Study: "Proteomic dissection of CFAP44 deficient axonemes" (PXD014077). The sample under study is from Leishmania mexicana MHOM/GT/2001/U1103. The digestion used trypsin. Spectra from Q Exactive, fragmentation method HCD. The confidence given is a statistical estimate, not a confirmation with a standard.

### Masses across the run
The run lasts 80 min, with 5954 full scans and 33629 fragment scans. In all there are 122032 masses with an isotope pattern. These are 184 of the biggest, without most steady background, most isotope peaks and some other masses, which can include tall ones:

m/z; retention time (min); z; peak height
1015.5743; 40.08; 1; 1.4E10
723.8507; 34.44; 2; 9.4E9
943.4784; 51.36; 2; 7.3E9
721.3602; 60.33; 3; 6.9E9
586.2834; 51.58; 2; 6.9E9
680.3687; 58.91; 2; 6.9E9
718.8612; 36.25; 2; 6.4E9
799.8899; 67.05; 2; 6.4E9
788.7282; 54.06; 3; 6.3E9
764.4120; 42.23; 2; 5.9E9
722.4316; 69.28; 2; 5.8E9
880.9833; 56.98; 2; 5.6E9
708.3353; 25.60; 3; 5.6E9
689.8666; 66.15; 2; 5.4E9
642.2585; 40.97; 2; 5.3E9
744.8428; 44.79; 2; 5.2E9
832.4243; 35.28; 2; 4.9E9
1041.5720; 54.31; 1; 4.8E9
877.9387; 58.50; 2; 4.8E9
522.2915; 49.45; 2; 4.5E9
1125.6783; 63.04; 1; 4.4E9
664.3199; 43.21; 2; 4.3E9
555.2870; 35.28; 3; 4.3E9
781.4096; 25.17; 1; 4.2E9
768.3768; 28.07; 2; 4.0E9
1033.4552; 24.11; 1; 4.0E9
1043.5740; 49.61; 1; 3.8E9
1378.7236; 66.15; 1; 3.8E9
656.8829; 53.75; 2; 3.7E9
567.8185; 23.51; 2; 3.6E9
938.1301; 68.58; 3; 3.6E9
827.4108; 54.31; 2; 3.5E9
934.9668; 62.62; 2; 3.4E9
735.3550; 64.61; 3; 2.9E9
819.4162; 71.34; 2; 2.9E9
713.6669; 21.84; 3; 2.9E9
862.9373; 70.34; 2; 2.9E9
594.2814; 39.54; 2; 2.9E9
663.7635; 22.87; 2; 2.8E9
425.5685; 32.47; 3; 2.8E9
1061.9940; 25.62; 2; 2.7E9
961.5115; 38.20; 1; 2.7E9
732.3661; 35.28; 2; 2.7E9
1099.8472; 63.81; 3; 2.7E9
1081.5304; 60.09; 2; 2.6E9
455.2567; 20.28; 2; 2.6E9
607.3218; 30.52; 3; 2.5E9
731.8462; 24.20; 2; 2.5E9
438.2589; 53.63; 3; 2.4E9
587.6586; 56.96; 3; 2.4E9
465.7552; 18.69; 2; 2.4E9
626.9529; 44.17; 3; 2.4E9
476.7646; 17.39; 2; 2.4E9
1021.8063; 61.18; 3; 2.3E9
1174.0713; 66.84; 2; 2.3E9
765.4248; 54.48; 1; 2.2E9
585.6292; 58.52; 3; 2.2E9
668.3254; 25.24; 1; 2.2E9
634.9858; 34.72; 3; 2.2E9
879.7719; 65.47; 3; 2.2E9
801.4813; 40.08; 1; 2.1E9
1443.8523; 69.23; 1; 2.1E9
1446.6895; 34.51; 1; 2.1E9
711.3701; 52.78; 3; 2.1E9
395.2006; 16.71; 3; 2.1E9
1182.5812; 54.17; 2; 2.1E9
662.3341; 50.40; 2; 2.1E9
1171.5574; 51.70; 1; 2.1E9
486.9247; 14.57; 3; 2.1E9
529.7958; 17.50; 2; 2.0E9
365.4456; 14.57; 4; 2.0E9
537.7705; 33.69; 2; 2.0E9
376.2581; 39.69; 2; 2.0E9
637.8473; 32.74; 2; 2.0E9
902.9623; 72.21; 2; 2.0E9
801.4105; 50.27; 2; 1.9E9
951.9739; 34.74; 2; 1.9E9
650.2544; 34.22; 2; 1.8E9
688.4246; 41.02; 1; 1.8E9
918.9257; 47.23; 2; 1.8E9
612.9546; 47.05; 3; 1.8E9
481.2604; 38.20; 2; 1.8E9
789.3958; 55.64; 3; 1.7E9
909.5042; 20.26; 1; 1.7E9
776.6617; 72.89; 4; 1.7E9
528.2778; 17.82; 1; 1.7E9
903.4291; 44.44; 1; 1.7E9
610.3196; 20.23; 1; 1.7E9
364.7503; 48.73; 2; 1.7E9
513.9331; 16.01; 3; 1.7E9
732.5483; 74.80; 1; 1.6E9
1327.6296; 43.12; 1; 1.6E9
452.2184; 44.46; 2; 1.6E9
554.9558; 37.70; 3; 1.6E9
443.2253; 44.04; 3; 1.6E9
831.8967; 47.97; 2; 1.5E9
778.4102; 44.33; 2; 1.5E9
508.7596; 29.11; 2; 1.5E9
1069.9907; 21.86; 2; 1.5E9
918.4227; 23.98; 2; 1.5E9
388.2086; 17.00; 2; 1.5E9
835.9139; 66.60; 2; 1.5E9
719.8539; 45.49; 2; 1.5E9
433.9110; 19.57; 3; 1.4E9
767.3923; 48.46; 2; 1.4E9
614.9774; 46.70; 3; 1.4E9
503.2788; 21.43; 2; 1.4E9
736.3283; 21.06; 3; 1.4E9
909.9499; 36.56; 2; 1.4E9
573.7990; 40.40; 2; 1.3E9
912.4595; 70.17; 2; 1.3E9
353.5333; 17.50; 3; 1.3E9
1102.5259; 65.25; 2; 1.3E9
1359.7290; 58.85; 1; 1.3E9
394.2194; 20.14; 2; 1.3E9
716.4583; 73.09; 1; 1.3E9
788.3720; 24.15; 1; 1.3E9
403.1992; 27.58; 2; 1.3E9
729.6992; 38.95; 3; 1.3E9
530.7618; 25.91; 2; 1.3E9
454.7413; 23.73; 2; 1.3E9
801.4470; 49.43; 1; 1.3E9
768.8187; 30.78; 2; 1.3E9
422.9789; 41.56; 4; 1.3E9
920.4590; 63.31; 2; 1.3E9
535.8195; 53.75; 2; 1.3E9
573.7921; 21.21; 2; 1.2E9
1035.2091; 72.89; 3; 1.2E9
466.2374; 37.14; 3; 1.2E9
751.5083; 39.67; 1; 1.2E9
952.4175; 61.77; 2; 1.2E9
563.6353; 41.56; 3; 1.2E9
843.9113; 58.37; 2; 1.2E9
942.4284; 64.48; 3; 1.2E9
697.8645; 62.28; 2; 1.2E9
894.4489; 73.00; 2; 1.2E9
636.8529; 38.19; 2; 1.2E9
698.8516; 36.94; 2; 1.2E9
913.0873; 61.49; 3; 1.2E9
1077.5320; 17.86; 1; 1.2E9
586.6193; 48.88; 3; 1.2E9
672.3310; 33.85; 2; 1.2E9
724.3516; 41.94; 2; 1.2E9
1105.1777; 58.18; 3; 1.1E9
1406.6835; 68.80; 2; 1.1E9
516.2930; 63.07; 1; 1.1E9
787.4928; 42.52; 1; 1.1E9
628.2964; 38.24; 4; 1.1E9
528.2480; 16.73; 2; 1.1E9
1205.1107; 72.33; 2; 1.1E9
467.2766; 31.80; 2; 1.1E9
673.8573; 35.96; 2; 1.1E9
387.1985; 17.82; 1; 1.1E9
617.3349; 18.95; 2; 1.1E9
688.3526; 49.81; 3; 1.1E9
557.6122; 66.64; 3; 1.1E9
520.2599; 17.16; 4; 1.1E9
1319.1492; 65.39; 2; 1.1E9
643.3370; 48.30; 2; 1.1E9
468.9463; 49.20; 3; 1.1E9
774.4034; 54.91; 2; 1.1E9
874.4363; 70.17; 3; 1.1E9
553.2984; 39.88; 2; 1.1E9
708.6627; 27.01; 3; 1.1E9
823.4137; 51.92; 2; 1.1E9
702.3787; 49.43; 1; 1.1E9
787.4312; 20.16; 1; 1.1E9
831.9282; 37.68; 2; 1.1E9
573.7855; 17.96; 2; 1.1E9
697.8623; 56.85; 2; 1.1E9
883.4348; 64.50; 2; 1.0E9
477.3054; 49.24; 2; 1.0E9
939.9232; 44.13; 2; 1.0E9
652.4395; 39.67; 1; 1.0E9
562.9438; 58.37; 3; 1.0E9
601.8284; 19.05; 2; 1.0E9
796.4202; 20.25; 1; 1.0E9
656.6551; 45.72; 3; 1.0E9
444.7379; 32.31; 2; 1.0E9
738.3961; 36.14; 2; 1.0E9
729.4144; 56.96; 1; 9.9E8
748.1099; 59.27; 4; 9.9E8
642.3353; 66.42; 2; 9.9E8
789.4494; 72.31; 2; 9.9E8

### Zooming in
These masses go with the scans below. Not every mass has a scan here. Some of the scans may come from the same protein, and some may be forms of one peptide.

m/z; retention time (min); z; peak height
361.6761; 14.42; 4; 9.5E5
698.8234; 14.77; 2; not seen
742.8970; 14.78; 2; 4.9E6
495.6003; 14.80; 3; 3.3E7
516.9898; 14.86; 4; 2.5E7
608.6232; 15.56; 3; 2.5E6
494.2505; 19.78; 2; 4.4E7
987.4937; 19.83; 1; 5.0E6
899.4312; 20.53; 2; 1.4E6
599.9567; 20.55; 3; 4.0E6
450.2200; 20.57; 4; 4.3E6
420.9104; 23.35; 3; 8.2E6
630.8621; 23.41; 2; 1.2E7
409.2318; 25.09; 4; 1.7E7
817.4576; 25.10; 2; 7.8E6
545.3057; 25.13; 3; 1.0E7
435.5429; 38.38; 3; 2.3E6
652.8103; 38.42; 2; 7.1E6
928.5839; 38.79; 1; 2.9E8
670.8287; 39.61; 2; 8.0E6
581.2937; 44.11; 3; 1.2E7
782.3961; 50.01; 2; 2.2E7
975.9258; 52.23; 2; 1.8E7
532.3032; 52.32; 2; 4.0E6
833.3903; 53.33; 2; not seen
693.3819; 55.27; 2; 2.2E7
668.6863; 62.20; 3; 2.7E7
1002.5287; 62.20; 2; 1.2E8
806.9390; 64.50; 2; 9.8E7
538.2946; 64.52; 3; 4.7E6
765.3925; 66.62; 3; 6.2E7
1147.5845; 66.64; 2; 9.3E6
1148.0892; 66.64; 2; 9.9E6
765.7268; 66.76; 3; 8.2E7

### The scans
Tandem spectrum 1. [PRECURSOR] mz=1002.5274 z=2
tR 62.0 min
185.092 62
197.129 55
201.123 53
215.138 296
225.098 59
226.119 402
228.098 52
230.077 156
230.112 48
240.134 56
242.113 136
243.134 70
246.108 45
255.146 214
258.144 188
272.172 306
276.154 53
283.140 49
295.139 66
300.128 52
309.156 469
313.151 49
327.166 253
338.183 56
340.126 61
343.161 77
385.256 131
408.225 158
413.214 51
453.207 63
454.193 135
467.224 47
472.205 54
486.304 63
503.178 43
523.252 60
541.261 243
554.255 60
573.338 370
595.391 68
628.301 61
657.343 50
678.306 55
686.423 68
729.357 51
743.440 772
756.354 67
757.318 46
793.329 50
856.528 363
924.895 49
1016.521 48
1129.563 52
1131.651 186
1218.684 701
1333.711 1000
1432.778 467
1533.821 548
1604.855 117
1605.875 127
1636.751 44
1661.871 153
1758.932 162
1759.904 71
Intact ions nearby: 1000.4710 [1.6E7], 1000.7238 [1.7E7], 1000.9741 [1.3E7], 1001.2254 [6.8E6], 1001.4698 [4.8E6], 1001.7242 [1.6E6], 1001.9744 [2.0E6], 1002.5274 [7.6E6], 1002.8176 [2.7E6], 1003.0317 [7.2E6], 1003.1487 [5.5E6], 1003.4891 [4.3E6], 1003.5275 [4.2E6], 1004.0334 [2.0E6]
Leading candidate: SASPGATVDSQFIGLSTLPR
Certainty: high, 99%
From: Starmaker (LMXM_25_1820, E9AXR4)
Assignments: {"1333.711": "y12", "743.440": "y7", "1218.684": "y11", "1533.821": "y14", "1432.778": "y13", "226.119": "internal PGA", "573.338": "y5", "856.528": "y8", "272.172": "y2", "215.138": "internal TL", "327.166": "internal PGAT", "541.261": "internal PGATVD", "255.146": "y2-17", "258.144": "internal GLS", "1131.651": "y10", "1758.932": "y17", "1661.871": "y16", "242.113": "internal SPG", "385.256": "y3", "1604.855": "y15", "343.161": "b4", "686.423": "y6", "453.207": "b6-18", "486.304": "y4", "185.092": "internal SP", "554.255": "b7-18", "240.134": "internal GLS-18", "197.129": "internal TL-18", "201.123": "internal TV", "228.098": "b3-18", "313.151": "internal ASPG", "230.112": "internal GAT", "246.108": "b3"}

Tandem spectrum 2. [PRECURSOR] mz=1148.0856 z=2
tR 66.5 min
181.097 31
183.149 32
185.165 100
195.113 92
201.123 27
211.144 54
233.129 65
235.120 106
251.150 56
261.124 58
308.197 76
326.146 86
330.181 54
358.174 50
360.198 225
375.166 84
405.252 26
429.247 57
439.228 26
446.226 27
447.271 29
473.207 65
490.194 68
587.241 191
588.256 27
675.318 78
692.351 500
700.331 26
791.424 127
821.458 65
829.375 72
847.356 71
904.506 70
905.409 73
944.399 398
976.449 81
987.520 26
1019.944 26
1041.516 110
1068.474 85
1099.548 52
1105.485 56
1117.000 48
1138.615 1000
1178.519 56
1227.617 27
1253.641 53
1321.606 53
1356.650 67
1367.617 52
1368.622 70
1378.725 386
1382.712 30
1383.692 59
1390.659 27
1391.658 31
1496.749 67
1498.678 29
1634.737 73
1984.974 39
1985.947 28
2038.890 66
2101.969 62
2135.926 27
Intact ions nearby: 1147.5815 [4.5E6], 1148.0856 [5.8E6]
Leading candidate: VIPPYNDLEDPHLVPYWAR at M+1
Certainty: fairly high, 85%
Close rivals: anything else, very low, 15%
From: Starmaker (LMXM_25_1820, E9AXR4)
Assignments: {"1138.615": "y9", "692.351": "y5", "791.424": "y6", "1041.516": "b9", "185.165": "a2", "375.166": "internal PYN", "675.318": "y5-17", "308.197": "internal IPP", "904.506": "y7", "490.194": "internal PYND", "1253.641": "y10", "358.174": "internal PPY", "1984.974": "y16", "1391.658": "b12+i", "1382.712": "y11", "447.271": "internal PHLV", "1390.659": "b12", "700.331": "internal PPYNDL"}

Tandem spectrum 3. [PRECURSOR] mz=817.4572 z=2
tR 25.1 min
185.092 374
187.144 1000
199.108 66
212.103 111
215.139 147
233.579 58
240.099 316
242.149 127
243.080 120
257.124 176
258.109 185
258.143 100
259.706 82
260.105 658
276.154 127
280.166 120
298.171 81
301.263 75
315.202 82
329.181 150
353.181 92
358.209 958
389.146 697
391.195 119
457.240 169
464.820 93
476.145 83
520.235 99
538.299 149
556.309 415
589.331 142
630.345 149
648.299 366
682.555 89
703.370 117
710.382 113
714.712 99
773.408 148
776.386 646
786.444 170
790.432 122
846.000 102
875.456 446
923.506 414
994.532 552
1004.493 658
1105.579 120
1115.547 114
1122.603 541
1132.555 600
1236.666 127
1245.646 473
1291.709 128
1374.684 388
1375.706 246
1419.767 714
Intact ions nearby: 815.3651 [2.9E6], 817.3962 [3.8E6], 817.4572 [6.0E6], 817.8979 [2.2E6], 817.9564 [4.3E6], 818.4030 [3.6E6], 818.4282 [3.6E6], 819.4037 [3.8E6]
Leading candidate: TLPSIQAHRPASVEK
Certainty: high, 99%
From: Starmaker (LMXM_25_1820, E9AXR4)
Assignments: {"187.144": "a2", "1419.767": "y13", "994.532": "y9", "1122.603": "y10", "923.506": "y8", "786.444": "y7", "329.181": "internal SIQ", "630.345": "y6", "215.139": "b2", "276.154": "y2", "1105.579": "y10-17", "710.382": "y13^2", "258.143": "y2-18"}

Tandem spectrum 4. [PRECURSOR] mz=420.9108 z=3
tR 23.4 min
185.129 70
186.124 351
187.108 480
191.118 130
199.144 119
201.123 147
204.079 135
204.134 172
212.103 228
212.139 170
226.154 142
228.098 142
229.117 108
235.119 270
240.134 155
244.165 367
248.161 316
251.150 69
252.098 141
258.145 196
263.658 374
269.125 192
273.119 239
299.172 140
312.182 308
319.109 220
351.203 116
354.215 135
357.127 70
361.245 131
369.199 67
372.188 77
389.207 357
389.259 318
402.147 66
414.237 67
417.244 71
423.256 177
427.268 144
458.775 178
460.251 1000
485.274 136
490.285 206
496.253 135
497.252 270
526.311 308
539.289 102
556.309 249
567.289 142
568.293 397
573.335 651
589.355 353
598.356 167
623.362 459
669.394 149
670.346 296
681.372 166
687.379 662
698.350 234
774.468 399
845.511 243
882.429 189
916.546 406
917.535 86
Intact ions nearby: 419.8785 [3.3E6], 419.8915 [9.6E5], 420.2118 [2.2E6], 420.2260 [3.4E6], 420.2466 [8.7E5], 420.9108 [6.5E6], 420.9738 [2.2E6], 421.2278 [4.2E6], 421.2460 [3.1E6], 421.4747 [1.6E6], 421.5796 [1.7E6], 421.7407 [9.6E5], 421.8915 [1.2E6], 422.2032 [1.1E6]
Leading candidate: SASVAAGKVEITK
Certainty: high, 99%
From: Mitochondrial processing peptidase alpha subunit,putative (LMXM_13_0870, E9APB1)
Assignments: {"916.546": "y9", "774.468": "y7", "589.355": "y5", "248.161": "y2", "845.511": "y8", "490.285": "y4", "458.775": "y9^2", "423.256": "y8^2", "228.098": "b3-18", "361.245": "y3"}

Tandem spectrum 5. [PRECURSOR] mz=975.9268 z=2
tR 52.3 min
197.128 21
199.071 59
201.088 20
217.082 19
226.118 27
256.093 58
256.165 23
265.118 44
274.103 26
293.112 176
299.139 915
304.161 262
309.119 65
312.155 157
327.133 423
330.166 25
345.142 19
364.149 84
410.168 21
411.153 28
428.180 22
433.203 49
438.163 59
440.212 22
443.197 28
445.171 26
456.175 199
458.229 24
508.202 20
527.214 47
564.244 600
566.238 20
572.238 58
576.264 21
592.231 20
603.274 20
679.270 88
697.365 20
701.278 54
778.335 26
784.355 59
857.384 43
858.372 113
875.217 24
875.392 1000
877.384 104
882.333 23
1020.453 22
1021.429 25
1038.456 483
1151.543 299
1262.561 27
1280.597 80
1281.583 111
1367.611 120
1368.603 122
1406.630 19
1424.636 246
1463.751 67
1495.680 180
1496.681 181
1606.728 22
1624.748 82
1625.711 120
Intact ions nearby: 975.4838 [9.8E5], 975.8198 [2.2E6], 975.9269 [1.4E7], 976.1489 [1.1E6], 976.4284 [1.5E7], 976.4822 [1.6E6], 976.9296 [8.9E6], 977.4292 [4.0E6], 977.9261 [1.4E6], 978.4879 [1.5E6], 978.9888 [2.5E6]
Leading candidate: YYEAGSELYPVDMEER
Certainty: high, 99%
From: Starmaker (LMXM_25_1820, E9AXR4)
Assignments: {"875.392": "y7", "299.139": "a2", "564.244": "y4", "1038.456": "y8", "327.133": "b2", "1151.543": "y9", "304.161": "y2", "1424.636": "y12", "456.175": "b3", "1496.681": "y13+i", "1495.680": "y13", "293.112": "internal YE", "312.155": "internal PVD", "1368.603": "y11+i", "1367.611": "y11", "858.372": "y7-17", "679.270": "y5", "364.149": "internal YEA", "309.119": "b2-18", "438.163": "b3-18", "199.071": "internal SE-18", "572.238": "internal PVDME", "256.093": "internal GSE-18", "701.278": "internal PVDMEE", "433.203": "y3", "527.214": "b4", "265.118": "internal YE-28", "857.384": "y7-18", "443.197": "internal PVDM", "1262.561": "y10-18", "778.335": "y6", "274.103": "internal GSE", "1021.429": "y8-17", "330.166": "internal SEL", "428.180": "a3", "1020.453": "y8-18", "197.128": "internal PV", "201.088": "internal EA", "217.082": "internal SE", "1406.630": "y12-18", "345.142": "internal EAGS"}

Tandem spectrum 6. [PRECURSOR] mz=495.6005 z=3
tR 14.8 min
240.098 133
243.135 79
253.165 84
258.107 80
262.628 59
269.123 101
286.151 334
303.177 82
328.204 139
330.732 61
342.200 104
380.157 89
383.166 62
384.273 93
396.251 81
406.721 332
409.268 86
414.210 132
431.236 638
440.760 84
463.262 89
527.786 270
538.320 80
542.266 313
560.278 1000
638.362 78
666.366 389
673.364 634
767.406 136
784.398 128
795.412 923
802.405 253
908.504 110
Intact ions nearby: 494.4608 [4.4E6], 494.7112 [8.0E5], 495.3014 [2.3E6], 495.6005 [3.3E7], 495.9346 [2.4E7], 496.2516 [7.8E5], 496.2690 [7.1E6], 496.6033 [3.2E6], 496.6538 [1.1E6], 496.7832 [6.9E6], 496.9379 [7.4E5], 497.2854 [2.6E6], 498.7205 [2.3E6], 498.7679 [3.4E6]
Leading candidate: LRRQEEIEQQR
Certainty: high, 99%
From: Starmaker (LMXM_25_1820, E9AXR4)
Assignments: {"560.278": "y4", "795.412": "b6-17", "431.236": "y3", "673.364": "y5", "666.366": "b5-17", "286.151": "y2-17", "406.721": "b6^2", "542.266": "y4-18", "527.786": "b8^2", "802.405": "y6", "240.098": "internal QE-18", "414.210": "y3-17", "784.398": "y6-18", "342.200": "b5^2", "463.262": "b7^2", "409.268": "b3-17", "253.165": "b2-17", "303.177": "y2", "258.107": "internal QE", "243.135": "internal EI"}

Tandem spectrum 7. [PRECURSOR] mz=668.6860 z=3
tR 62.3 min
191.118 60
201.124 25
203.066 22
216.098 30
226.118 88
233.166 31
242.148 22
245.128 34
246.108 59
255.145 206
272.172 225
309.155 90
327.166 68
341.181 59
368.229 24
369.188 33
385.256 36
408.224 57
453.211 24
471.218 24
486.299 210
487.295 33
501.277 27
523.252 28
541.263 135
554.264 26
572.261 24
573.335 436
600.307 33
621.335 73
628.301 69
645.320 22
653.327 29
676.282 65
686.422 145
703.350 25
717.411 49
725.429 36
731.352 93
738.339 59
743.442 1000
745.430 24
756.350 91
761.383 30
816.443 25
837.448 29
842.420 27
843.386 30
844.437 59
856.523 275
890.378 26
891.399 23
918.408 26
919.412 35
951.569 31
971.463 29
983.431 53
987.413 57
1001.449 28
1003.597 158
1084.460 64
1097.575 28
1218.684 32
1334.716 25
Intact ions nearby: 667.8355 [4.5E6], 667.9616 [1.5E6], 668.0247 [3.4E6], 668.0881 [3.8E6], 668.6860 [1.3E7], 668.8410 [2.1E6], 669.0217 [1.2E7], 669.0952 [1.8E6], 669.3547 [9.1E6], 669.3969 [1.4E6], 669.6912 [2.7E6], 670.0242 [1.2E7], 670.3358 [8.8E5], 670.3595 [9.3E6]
Same neutral mass as scan 1, at another charge and at about the same time. The peaks in common include scan 1's y2, y3, y4, y5, y6, y7, y8 and y11.
Leading candidate: SASPGATVDSQFIGLSTLPR
Certainty: high, 99%
From: Starmaker (LMXM_25_1820, E9AXR4)
Assignments: {"743.442": "y7", "573.335": "y5", "856.523": "y8", "272.172": "y2", "486.299": "y4", "255.145": "y2-17", "1003.597": "y9", "686.422": "y6", "541.263": "internal PGATVD", "226.118": "internal PGA", "327.166": "internal PGAT", "246.108": "b3", "983.431": "b11-18", "385.256": "y3", "725.429": "y7-18", "1218.684": "y11", "216.098": "internal SQ", "653.327": "b8-18", "1001.449": "b11", "201.124": "internal TV", "572.261": "b7", "368.229": "y3-17", "453.211": "b6-18", "471.218": "b6", "203.066": "internal DS"}

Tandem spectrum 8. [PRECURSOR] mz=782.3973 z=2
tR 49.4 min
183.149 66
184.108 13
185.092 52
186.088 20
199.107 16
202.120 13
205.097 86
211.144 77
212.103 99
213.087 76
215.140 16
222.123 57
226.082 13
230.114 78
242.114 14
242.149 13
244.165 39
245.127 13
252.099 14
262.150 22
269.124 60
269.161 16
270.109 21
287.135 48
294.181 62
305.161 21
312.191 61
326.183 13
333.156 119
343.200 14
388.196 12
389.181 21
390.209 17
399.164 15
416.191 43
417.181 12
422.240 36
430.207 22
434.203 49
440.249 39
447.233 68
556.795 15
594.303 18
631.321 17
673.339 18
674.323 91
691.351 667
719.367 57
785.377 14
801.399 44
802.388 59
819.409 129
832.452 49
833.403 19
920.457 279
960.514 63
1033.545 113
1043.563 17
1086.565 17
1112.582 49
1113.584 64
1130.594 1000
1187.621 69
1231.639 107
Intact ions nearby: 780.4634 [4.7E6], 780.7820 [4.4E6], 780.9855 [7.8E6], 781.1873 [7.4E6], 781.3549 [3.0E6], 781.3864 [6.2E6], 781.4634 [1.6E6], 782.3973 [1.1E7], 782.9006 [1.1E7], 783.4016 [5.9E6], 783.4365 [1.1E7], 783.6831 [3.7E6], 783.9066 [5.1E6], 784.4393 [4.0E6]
Leading candidate: FGQTPLTQPFGGASR
Certainty: high, 99%
From: Mitochondrial processing peptidase alpha subunit,putative (LMXM_13_0870, E9APB1)
Assignments: {"1130.594": "y11", "691.351": "y7", "920.457": "y9", "819.409": "y8", "333.156": "b3", "1033.545": "y10", "1231.639": "y12", "212.103": "internal QT-18", "674.323": "y7-17", "205.097": "b2", "230.114": "internal QT", "211.144": "internal PL", "447.233": "y5", "183.149": "internal PL-28", "1113.584": "y11-18+i", "294.181": "internal TPL-18", "312.191": "internal TPL", "269.124": "internal GQT-18", "802.388": "y8-17", "434.203": "b4", "1112.582": "y11-18", "287.135": "internal GQT", "801.399": "y8-18", "416.191": "b4-18", "440.249": "internal QTPL", "430.207": "y5-17", "262.150": "y2", "305.161": "a3", "186.088": "internal GQ", "673.339": "y7-18", "594.303": "y6", "390.209": "y4", "215.140": "internal LT", "199.107": "internal TP", "556.795": "y11-18^2", "343.200": "internal LTQ", "202.120": "internal QT-28", "245.127": "y2-17", "417.181": "b4-17"}

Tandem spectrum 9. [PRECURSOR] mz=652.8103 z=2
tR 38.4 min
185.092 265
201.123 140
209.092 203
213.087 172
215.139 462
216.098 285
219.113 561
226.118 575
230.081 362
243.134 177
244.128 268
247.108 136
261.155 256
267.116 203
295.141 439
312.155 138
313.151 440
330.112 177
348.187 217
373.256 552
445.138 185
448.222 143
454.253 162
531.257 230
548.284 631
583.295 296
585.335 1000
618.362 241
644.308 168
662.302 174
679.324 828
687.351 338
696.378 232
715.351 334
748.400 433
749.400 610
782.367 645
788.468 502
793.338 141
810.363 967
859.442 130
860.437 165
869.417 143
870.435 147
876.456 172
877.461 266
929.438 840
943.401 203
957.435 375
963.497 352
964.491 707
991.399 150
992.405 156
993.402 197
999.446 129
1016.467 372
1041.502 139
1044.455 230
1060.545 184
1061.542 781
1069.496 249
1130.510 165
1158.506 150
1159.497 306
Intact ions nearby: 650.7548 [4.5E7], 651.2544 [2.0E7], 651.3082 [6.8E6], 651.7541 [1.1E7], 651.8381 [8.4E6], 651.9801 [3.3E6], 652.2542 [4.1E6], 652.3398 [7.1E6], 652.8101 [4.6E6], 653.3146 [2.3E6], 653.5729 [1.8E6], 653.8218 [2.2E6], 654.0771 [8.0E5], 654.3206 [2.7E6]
Leading candidate: RVYEMMFSNK
Certainty: high, 99%
From: Mitochondrial processing peptidase alpha subunit,putative (LMXM_13_0870, E9APB1)
Assignments: {"810.363": "b6", "929.438": "a7", "679.324": "b5", "782.367": "a6", "548.284": "b4", "957.435": "b7", "1016.467": "a8", "244.128": "y2-17", "261.155": "y2", "1044.455": "b8", "531.257": "b4-17", "348.187": "y3", "662.302": "b5-17", "1130.510": "y9-18", "1158.506": "b9", "793.338": "b6-17"}
Likely also present: LEPSQYPDVVR/2 at m/z 651.84, with b2 243.134, y3 373.256, y5 585.335, y6 748.400, y7 876.456, y9 1060.545

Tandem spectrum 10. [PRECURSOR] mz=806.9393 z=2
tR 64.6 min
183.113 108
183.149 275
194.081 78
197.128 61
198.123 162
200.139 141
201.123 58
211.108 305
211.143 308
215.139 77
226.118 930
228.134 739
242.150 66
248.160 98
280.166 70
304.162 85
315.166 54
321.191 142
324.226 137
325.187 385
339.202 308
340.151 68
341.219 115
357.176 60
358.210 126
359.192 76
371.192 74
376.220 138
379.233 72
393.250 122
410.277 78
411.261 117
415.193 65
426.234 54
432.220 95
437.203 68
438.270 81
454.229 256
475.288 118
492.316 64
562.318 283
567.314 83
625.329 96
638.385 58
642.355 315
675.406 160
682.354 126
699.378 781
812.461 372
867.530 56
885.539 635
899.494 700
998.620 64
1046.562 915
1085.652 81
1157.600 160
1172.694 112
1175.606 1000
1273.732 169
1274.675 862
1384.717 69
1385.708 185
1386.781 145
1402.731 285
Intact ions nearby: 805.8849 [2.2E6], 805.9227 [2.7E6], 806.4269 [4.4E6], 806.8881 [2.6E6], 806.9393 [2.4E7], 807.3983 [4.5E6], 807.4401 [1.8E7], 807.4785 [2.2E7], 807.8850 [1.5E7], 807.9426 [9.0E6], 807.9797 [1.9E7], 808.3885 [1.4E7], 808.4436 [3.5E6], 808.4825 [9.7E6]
Leading candidate: LPQVEFSLGPIQER
Certainty: high, 99%
From: Starmaker (LMXM_25_1820, E9AXR4)
Assignments: {"1175.606": "y10", "226.118": "internal PQ", "1046.562": "y9", "1274.675": "y11", "699.378": "y6", "899.494": "y8", "325.187": "internal PQV", "812.461": "y7", "642.355": "y5", "211.143": "b2", "339.202": "b3", "1402.731": "y12", "183.149": "a2", "454.229": "internal PQVE", "1385.708": "y12-17", "198.123": "internal PQ-28", "1157.600": "y10-18", "321.191": "b3-18", "682.354": "y6-17", "183.113": "internal SL-18", "625.329": "y5-17", "432.220": "y3", "304.162": "y2", "567.314": "b5", "438.270": "b4", "410.277": "a4", "371.192": "internal IQE", "1384.717": "y12-18", "242.150": "internal IQ", "415.193": "y3-17", "357.176": "internal QVE", "201.123": "internal SL"}
Likely also present: VQLTSSLPLLSVQTK/2 at m/z 807.48, with b2 228.134, y2 248.160, b3 341.219, y3 376.220, y4 475.288, y5 562.318, y6 675.406, y8 885.539, y9 998.620, y10 1085.652, y11 1172.694, y12 1273.732

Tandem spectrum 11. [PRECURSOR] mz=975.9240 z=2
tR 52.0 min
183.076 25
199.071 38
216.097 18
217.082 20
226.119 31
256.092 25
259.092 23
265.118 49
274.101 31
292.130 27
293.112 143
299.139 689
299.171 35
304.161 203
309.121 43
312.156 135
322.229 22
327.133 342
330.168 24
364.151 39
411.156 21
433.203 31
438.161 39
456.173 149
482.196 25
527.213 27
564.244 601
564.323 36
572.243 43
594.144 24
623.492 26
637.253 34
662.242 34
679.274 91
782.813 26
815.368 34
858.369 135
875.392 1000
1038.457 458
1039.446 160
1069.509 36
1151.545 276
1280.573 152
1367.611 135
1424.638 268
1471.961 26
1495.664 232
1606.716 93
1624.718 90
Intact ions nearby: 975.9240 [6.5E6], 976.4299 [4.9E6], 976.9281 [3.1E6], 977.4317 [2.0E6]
The same precursor as scan 5 and at about the same time. Recurring here: scan 5's y4, y5, y7, y8, y9, y11, y12 and y13.
Leading candidate: YYEAGSELYPVDMEER
Certainty: high, 99%
From: Starmaker (LMXM_25_1820, E9AXR4)
Assignments: {"875.392": "y7", "299.139": "a2", "564.244": "y4", "1038.457": "y8", "327.133": "b2", "1151.545": "y9", "1424.638": "y12", "1495.664": "y13", "304.161": "y2", "1280.573": "y10", "456.173": "b3", "293.112": "internal YE", "858.369": "y7-17", "312.156": "internal PVD", "1367.611": "y11", "1606.716": "y14-18", "679.274": "y5", "1624.718": "y14", "265.118": "internal YE-28", "309.121": "b2-18", "438.161": "b3-18", "364.151": "internal YEA", "199.071": "internal SE-18", "662.242": "y5-17", "274.101": "internal GSE", "433.203": "y3", "527.213": "b4", "256.092": "internal GSE-18", "330.168": "internal SEL", "259.092": "internal EE", "217.082": "internal SE", "216.097": "internal AGS"}

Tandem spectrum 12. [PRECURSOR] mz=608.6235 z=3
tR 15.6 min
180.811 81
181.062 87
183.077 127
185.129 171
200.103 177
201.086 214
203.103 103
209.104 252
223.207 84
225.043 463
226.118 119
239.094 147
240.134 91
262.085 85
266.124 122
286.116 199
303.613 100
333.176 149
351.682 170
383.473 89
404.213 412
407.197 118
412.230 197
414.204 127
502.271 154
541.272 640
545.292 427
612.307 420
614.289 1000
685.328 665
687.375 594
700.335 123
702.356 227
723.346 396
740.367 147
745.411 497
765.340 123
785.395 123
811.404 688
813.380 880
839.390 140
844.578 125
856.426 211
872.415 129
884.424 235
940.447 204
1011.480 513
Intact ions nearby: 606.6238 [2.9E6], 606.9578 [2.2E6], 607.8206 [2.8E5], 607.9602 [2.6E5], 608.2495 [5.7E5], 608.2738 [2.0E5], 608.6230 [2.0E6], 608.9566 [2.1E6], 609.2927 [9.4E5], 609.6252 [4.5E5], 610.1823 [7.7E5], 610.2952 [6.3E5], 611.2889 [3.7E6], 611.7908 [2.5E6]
Leading candidate: AEARADAQAEAQAHAGEK
Certainty: high, 99%
From: Starmaker (LMXM_25_1820, E9AXR4)
Assignments: {"614.289": "b6", "813.380": "b8", "811.404": "y8", "685.328": "b7", "541.272": "y5", "1011.480": "y10", "612.307": "y6", "404.213": "y4", "723.346": "y7-17", "209.104": "internal AH", "884.424": "b9", "201.086": "b2", "856.426": "a9", "940.447": "y9", "200.103": "internal AQ", "333.176": "y3", "740.367": "y7", "839.390": "b17^2", "183.077": "b2-18", "266.124": "internal HAG", "407.197": "b8^2"}

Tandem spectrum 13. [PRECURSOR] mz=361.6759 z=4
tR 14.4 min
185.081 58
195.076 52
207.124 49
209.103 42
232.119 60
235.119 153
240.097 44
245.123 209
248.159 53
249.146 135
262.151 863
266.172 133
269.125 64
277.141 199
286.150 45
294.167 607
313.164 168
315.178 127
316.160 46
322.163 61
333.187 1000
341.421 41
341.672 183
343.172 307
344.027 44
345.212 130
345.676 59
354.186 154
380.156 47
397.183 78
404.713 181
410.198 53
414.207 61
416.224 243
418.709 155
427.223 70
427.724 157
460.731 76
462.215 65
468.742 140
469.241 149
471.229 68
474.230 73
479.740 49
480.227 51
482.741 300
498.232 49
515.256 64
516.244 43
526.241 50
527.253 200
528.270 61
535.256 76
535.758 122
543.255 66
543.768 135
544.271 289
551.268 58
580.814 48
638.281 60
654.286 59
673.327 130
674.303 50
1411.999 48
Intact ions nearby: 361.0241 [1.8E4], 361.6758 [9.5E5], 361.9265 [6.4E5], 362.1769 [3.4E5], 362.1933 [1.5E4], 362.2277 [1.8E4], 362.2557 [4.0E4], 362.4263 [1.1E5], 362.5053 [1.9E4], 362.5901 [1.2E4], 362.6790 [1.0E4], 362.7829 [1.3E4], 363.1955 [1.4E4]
Leading candidate: RHQEREQM[Oxidation]ASR
Certainty: high, 99%
From: Starmaker (LMXM_25_1820, E9AXR4)
Assignments: {"333.187": "y3", "262.151": "y2", "294.167": "b2", "482.741": "b7^2", "416.224": "y4-64", "245.123": "y2-17", "277.141": "b2-17", "418.709": "b6^2", "354.186": "b5^2", "266.172": "a2", "673.327": "y6-64", "315.178": "y3-18", "474.230": "b7-17^2", "543.255": "internal QERE", "462.215": "y4-18", "414.207": "internal QER", "322.163": "b7^3", "345.676": "b5-17^2", "551.268": "b4", "410.198": "b6-17^2", "480.227": "y4", "316.160": "y3-17", "286.150": "internal ER"}

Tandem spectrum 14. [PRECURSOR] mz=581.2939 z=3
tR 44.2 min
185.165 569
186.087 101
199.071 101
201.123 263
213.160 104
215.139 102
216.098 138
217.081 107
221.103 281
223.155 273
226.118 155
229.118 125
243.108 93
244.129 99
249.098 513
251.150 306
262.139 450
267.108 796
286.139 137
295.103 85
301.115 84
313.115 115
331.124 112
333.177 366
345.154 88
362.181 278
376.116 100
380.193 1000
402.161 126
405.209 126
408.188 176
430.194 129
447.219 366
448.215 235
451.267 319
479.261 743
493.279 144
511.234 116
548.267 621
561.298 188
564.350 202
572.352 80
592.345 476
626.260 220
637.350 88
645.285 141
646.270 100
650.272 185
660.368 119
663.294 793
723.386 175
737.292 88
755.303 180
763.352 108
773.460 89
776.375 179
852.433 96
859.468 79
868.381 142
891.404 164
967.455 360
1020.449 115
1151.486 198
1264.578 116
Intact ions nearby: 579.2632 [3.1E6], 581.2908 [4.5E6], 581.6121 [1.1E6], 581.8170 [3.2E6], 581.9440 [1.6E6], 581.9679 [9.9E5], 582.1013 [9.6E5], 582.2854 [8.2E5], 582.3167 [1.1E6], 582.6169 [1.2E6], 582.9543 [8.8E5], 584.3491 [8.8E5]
Leading candidate: LHC[Carbamidomethyl]FVEPGTELNAVR
Certainty: low, 60%
Close rivals: anything else, low, 40%
From: RRM domain-containing protein (LMXM_11_0080, E9ANF4), if the peptide is right
Assignments: {"251.150": "b2", "223.155": "a2", "572.352": "y5", "859.468": "y8"}

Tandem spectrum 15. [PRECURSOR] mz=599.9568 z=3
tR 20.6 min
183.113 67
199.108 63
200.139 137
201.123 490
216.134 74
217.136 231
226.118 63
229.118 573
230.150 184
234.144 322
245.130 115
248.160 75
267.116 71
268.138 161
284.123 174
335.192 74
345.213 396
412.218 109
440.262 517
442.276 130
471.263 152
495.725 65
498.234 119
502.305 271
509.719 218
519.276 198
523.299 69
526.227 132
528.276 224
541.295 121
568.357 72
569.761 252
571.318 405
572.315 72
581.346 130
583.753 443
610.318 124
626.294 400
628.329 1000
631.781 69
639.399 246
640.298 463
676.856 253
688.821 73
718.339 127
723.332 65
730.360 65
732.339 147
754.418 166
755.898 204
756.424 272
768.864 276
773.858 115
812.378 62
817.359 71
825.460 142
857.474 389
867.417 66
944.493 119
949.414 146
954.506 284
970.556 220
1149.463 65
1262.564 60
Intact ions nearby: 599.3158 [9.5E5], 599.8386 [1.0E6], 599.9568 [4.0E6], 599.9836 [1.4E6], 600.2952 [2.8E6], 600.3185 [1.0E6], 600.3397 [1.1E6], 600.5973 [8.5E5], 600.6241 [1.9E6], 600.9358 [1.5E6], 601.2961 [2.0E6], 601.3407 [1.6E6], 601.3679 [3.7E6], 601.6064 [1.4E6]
Leading candidate: [Gln->pyro-Glu]-QREEERHSMIPSTSK
Certainty: high, 99%
From: Starmaker (LMXM_25_1820, E9AXR4)
Assignments: {"640.298": "b10^2", "583.753": "b9^2", "234.144": "y2", "509.719": "b8-17^2", "519.276": "y5", "268.138": "b2", "732.339": "b12^2", "526.227": "b4", "498.234": "a4", "773.858": "b13-18^2", "216.134": "y2-18", "335.192": "y3", "688.821": "b11^2", "631.781": "b10-17^2", "723.332": "b12-18^2", "1149.463": "b9-17", "1262.564": "b10-17"}
Likely also present: VELTKPGEPTK/2 at m/z 599.84, with b2 229.118, y2 248.160, y3 345.213, y6 628.329, y7 756.424, y8 857.474, y9 970.556

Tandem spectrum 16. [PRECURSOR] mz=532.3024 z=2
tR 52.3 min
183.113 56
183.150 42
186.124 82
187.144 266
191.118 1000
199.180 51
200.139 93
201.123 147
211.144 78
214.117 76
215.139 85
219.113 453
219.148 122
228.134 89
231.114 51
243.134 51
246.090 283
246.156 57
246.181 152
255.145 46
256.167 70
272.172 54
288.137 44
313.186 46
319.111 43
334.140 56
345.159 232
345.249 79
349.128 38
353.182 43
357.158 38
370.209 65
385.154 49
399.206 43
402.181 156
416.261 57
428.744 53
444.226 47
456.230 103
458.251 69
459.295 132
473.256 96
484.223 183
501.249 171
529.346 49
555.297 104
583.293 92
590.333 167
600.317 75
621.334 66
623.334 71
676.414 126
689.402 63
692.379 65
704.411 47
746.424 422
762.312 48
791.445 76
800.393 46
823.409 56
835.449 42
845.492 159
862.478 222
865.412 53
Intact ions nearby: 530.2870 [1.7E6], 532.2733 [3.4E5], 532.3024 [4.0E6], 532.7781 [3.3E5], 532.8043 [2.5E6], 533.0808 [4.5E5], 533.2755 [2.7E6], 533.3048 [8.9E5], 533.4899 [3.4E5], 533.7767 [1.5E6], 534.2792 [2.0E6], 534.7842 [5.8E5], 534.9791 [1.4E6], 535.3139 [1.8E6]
Leading candidate: AFVGVMNVVK
Certainty: high, 99%
From: Uncharacterized protein (LMXM_27_2370, E9AZE6)
Assignments: {"191.118": "a2", "219.113": "b2", "746.424": "y7", "345.159": "internal VMN", "590.333": "y5", "845.492": "y8", "402.181": "internal GVMN", "246.181": "y2", "459.295": "y4", "345.249": "y3", "256.167": "internal VGV", "689.402": "y6", "444.226": "internal VMNV", "313.186": "internal NVV", "288.137": "internal GVM"}

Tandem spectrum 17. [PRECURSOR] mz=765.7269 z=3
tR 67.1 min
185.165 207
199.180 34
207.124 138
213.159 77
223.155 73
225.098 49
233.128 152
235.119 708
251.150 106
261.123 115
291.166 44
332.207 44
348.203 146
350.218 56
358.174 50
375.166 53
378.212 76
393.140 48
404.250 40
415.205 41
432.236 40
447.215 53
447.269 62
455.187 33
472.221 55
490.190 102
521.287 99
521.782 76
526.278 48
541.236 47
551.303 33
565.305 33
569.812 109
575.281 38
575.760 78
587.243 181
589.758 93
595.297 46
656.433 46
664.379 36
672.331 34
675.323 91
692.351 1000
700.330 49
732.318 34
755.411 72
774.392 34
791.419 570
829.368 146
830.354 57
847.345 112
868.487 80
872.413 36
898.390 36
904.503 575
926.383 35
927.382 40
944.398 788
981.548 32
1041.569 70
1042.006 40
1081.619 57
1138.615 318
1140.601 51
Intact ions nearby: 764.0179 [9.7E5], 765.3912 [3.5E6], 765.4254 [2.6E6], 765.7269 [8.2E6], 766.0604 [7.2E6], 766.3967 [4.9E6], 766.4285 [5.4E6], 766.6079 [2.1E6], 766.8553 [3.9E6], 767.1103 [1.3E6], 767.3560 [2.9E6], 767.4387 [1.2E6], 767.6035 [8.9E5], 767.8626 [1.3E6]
Leading candidate: VIPPYNDLEDPHLVPYWAR at M+1
Certainty: fairly high, 85%
Close rivals: VIPPYN[Deamidated]DLEDPHLVPYWAR, very low, 5%
From: Starmaker (LMXM_25_1820, E9AXR4)
Assignments for the leading candidate: {"692.351": "y5", "235.119": "internal PH", "904.503": "y7", "791.419": "y6", "1138.615": "y9", "185.165": "a2", "587.243": "internal PPYND", "233.128": "internal PY-28", "348.203": "internal PHL", "207.124": "internal PH-28", "261.123": "internal PY", "569.812": "y9^2", "251.150": "internal HL", "490.190": "internal PYND", "521.287": "y8^2", "675.323": "y5-17", "213.159": "b2", "223.155": "internal HL-28", "1041.569": "y8", "447.269": "internal PHLV", "350.218": "internal HLV", "472.221": "internal PPYN", "375.166": "internal PYN", "358.174": "internal PPY", "700.330": "internal PPYNDL", "393.140": "internal YND", "595.297": "y4", "415.205": "y3-17", "432.236": "y3", "732.318": "internal PYNDLE", "774.392": "y6-17"}

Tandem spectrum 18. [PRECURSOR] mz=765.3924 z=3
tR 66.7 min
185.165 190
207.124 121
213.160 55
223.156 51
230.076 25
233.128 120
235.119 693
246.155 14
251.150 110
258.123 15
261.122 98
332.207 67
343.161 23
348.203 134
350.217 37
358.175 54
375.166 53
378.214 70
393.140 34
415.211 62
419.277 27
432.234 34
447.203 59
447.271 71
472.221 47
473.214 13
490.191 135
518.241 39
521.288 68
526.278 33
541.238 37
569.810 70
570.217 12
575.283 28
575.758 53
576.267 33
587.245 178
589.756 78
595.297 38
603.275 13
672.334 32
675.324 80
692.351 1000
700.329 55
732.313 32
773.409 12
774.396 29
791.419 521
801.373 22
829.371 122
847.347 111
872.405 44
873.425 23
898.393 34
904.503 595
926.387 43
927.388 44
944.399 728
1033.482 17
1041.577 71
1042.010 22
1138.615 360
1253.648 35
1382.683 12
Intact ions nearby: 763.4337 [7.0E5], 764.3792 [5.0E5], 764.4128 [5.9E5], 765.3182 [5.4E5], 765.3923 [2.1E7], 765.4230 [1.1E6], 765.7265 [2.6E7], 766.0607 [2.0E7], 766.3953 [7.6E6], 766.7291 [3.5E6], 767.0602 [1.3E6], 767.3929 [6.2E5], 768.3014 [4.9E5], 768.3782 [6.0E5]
Leading candidate: VIPPYNDLEDPHLVPYWAR
Certainty: high, 99%
From: Starmaker (LMXM_25_1820, E9AXR4)
Assignments: {"692.351": "y5", "235.119": "internal PH", "904.503": "y7", "791.419": "y6", "1138.615": "y9", "185.165": "a2", "587.245": "internal PPYND", "490.191": "internal PYND", "348.203": "internal PHL", "207.124": "internal PH-28", "233.128": "internal PY-28", "251.150": "internal HL", "261.122": "internal PY", "675.324": "y5-17", "447.271": "internal PHLV", "569.810": "y9^2", "521.288": "y8^2", "415.211": "y3-17", "447.203": "internal PYW", "700.329": "internal PPYNDL", "213.160": "b2", "358.175": "internal PPY", "375.166": "internal PYN", "223.156": "internal HL-28", "472.221": "internal PPYN", "518.241": "internal PYWA", "595.297": "y4", "350.217": "internal HLV", "1253.648": "y10", "432.234": "y3", "393.140": "internal YND", "774.396": "y6-17", "230.076": "internal ND", "343.161": "internal NDL", "258.123": "internal WA", "246.155": "y2", "603.275": "internal PYNDL", "1382.683": "y11"}

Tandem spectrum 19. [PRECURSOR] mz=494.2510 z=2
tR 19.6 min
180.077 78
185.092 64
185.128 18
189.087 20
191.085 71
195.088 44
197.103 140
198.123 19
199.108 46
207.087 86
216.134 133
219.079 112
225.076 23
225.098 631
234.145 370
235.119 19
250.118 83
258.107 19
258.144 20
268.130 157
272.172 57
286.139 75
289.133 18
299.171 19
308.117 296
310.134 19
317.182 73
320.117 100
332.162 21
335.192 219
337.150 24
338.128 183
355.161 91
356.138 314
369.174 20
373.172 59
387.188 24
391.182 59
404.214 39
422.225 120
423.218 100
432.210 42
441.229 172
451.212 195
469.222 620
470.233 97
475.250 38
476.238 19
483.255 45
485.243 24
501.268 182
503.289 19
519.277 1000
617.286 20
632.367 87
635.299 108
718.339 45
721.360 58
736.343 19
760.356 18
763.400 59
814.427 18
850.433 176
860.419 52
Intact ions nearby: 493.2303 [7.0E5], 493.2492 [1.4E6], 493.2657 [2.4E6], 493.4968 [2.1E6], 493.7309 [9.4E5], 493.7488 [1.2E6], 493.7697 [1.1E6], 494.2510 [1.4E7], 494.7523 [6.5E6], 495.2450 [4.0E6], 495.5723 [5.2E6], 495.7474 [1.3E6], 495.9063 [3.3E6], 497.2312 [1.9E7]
Against scan 15, this peptide measures about 810.36 Da lighter. Recurring here: scan 15's y2, y3 and y5.
Leading candidate: HSMIPSTSK
Certainty: high, 99%
From: Starmaker (LMXM_25_1820, E9AXR4)
Assignments: {"519.277": "y5", "225.098": "b2", "469.222": "b4", "234.145": "y2", "356.138": "b3", "335.192": "y3", "451.212": "b4-18", "338.128": "b3-18", "501.268": "y5-18", "850.433": "y8", "441.229": "a4", "268.130": "internal PST-18", "197.103": "a2", "216.134": "y2-18", "422.225": "y4", "219.079": "internal SM", "635.299": "b6-18", "632.367": "y6", "207.087": "b2-18", "286.139": "internal PST", "317.182": "y3-18", "191.085": "internal SM-28", "185.092": "internal PS", "763.400": "y7", "373.172": "internal PSTS", "404.214": "y4-18", "485.243": "prec-18^2", "332.162": "internal SMI", "189.087": "internal ST", "736.343": "b7-18"}

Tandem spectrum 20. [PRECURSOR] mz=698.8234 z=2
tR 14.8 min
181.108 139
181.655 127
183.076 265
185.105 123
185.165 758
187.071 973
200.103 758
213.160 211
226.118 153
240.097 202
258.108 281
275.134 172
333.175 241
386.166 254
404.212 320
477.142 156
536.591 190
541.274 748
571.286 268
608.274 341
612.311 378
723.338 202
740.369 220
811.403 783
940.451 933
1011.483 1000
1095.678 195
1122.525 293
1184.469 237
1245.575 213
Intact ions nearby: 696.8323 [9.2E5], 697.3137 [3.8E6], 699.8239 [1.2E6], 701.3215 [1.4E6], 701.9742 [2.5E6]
Relative to scan 12, this peptide measures about 427.22 Da lighter. Shared peaks include scan 12's y3, y4, y5, y6, y7, y8, y9 and y10. Moved by the same mass: scan 12's b6 to 187.071 (b2 here), b7 to 258.108 (b3 here), b8 to 386.166 (b4 here).
Leading candidate: ADAQAEAQAHAGEK
Certainty: high, 99%
From: Starmaker (LMXM_25_1820, E9AXR4)
Assignments: {"1011.483": "y10", "187.071": "b2", "940.451": "y9", "811.403": "y8", "200.103": "internal AQ", "541.274": "y5", "612.311": "y6", "404.212": "y4", "1122.525": "y11-17", "258.108": "b3", "386.166": "b4", "333.175": "y3", "740.369": "y7", "723.338": "y7-17", "240.097": "b3-18"}

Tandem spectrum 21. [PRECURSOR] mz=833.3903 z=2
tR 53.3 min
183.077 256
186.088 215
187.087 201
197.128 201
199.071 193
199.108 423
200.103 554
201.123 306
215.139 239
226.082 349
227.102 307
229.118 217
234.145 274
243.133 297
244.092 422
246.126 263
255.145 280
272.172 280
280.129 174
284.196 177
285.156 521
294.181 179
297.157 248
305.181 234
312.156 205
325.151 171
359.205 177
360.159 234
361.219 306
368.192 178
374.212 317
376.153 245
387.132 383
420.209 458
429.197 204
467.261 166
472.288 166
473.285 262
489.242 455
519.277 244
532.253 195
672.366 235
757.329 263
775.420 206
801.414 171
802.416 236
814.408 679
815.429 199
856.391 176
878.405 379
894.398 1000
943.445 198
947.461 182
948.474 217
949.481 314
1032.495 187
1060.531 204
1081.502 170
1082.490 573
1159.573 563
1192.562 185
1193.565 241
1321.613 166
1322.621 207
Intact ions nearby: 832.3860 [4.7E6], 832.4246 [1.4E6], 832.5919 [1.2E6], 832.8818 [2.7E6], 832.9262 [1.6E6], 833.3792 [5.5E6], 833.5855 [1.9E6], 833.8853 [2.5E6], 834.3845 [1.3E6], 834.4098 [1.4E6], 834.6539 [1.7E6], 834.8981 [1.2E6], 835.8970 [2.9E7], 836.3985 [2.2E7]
Leading candidate: ENVEDQFEAELSPR at M+3
Certainty: medium, 80%
Close rivals: ENVEDQ[Deamidated]FEAELSPR at M+2, very low, 10%
From: Starmaker (LMXM_25_1820, E9AXR4)
Assignments for the leading candidate: {"244.092": "b2", "226.082": "b2-18", "949.481": "y8+i", "272.172": "y2", "255.145": "y2-17", "802.416": "y7+i", "672.366": "y6", "948.474": "y8", "359.205": "y3", "325.151": "b3-18", "801.414": "y7", "472.288": "y4"}

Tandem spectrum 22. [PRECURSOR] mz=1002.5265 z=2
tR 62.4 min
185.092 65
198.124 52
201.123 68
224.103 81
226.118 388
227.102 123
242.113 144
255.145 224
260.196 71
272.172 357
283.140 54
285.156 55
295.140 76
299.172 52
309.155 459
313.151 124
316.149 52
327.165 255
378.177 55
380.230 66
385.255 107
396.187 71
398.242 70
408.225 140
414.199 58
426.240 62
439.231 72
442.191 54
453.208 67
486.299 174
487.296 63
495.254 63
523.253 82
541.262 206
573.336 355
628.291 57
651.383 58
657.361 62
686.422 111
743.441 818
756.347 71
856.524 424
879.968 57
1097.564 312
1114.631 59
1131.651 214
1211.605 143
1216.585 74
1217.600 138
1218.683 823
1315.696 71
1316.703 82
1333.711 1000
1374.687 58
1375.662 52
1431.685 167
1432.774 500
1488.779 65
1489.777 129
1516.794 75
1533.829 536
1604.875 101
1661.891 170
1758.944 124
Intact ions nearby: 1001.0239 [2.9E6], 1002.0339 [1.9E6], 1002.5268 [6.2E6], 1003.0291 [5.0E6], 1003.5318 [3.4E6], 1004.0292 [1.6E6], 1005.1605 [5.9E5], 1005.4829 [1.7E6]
The same precursor as scan 1 and at about the same time. Recurring here: that scan's y10, y11, y12, y13, y14, y15, y16 and y17.
Leading candidate: SASPGATVDSQFIGLSTLPR
Certainty: high, 99%
From: Starmaker (LMXM_25_1820, E9AXR4)
Assignments: {"1333.711": "y12", "1218.683": "y11", "743.441": "y7", "1533.829": "y14", "1432.774": "y13", "856.524": "y8", "226.118": "internal PGA", "272.172": "y2", "573.336": "y5", "327.165": "internal PGAT", "255.145": "y2-17", "1131.651": "y10", "541.262": "internal PGATVD", "486.299": "y4", "1661.891": "y16", "242.113": "internal SPG", "1758.944": "y17", "313.151": "internal ASPG", "686.422": "y6", "385.255": "y3", "1604.875": "y15", "1316.703": "y12-18+i", "224.103": "internal SPG-18", "1516.794": "y14-17", "1315.696": "y12-18", "201.123": "internal TV", "453.208": "b6-18", "185.092": "internal SP", "1114.631": "y10-17", "879.968": "y17^2", "316.149": "internal TVD"}

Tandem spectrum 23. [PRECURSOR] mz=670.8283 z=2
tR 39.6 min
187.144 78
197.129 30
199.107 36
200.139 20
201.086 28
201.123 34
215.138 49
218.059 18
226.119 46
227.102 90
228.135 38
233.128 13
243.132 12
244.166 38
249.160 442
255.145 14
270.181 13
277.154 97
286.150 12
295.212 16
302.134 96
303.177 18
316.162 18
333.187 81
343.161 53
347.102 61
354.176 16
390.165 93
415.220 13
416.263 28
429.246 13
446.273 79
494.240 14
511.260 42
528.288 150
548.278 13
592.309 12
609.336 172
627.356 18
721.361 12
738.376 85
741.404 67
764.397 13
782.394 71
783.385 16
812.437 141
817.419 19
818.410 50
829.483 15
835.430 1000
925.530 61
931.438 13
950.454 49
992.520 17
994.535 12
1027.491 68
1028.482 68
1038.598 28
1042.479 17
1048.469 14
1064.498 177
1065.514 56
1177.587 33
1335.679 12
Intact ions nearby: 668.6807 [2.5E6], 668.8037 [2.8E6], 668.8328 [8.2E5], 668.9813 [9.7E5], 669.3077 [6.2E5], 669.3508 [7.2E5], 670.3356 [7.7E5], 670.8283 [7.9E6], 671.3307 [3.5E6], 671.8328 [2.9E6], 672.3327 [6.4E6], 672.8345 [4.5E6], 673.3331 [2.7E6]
Leading candidate: YLNDPEYLGTR
Certainty: high, 99%
From: Malic enzyme (LMXM_24_0761, E9AWR7)
Assignments: {"835.430": "y7", "249.160": "a2", "1064.498": "y9", "609.336": "y5", "277.154": "b2", "390.165": "internal PEY", "227.102": "internal PE", "738.376": "y6", "333.187": "y3", "446.273": "y4", "343.161": "internal LND", "818.410": "y7-17", "950.454": "y8", "228.135": "internal LN", "199.107": "internal PE-28", "1177.587": "y10", "200.139": "internal LN-28", "817.419": "y7-18", "316.162": "y3-17", "1048.469": "b9-17", "429.246": "y4-17", "592.309": "y5-17"}

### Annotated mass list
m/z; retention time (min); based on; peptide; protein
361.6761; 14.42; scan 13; RHQEREQM[Oxidation]ASR; Starmaker (E9AXR4)
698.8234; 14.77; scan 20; ADAQAEAQAHAGEK; Starmaker (E9AXR4)
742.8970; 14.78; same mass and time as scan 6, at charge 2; LRRQEEIEQQR; Starmaker (E9AXR4)
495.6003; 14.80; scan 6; LRRQEEIEQQR; Starmaker (E9AXR4)
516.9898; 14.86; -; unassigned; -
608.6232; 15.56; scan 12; AEARADAQAEAQAHAGEK; Starmaker (E9AXR4)
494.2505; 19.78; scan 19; HSMIPSTSK; Starmaker (E9AXR4)
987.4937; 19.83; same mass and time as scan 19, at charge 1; HSMIPSTSK; Starmaker (E9AXR4)
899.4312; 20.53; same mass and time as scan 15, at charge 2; [Gln->pyro-Glu]-QREEERHSMIPSTSK; Starmaker (E9AXR4)
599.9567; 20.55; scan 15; [Gln->pyro-Glu]-QREEERHSMIPSTSK; Starmaker (E9AXR4)
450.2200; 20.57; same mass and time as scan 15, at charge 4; [Gln->pyro-Glu]-QREEERHSMIPSTSK; Starmaker (E9AXR4)
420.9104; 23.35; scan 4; SASVAAGKVEITK; Mitochondrial processing peptidase alpha subunit,putative (E9APB1)
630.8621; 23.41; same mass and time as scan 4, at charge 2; SASVAAGKVEITK; Mitochondrial processing peptidase alpha subunit,putative (E9APB1)
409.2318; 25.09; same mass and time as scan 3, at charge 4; TLPSIQAHRPASVEK; Starmaker (E9AXR4)
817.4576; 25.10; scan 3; TLPSIQAHRPASVEK; Starmaker (E9AXR4)
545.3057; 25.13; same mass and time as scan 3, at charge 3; TLPSIQAHRPASVEK; Starmaker (E9AXR4)
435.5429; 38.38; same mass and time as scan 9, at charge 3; RVYEMMFSNK; Mitochondrial processing peptidase alpha subunit,putative (E9APB1)
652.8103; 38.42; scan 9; RVYEMMFSNK; Mitochondrial processing peptidase alpha subunit,putative (E9APB1)
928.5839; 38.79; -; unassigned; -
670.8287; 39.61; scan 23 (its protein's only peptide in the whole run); YLNDPEYLGTR; Malic enzyme (E9AWR7) (rests on one peptide)
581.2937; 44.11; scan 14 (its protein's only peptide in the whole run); LHC[Carbamidomethyl]FVEPGTELNAVR (uncertain); RRM domain-containing protein (E9ANF4), if the peptide is right (rests on one peptide)
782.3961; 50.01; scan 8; FGQTPLTQPFGGASR; Mitochondrial processing peptidase alpha subunit,putative (E9APB1)
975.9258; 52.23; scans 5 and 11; YYEAGSELYPVDMEER; Starmaker (E9AXR4)
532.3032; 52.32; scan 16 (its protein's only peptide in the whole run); AFVGVMNVVK; Uncharacterized protein (E9AZE6) (rests on one peptide)
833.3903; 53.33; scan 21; ENVEDQFEAELSPR at M+3 (uncertain); Starmaker (E9AXR4)
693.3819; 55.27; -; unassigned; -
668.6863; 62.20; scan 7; SASPGATVDSQFIGLSTLPR; Starmaker (E9AXR4)
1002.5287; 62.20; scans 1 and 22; SASPGATVDSQFIGLSTLPR; Starmaker (E9AXR4)
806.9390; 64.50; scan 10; LPQVEFSLGPIQER; Starmaker (E9AXR4)
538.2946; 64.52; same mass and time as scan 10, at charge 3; LPQVEFSLGPIQER; Starmaker (E9AXR4)
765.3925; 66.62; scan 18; VIPPYNDLEDPHLVPYWAR; Starmaker (E9AXR4)
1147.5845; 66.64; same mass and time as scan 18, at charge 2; VIPPYNDLEDPHLVPYWAR; Starmaker (E9AXR4)
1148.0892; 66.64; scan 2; VIPPYNDLEDPHLVPYWAR at M+1; Starmaker (E9AXR4)
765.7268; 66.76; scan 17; VIPPYNDLEDPHLVPYWAR at M+1; Starmaker (E9AXR4)

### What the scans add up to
- Scans 1, 2, 3, 5, 6, 7, 10, 11, 12, 13, 15, 17, 18, 19, 20, 21 and 22: 12 peptides of Starmaker (LMXM_25_1820, E9AXR4). These scans cover residues 4-18, 47-99, 114-124, 136-146, 153-167, 202-217, 341-358 and 754-767 of its 852 residues.
- Scans 4, 8 and 9: 3 peptides of Mitochondrial processing peptidase alpha subunit,putative (LMXM_13_0870, E9APB1). These scans cover residues 29-43, 52-64 and 499-508 of its 528 residues.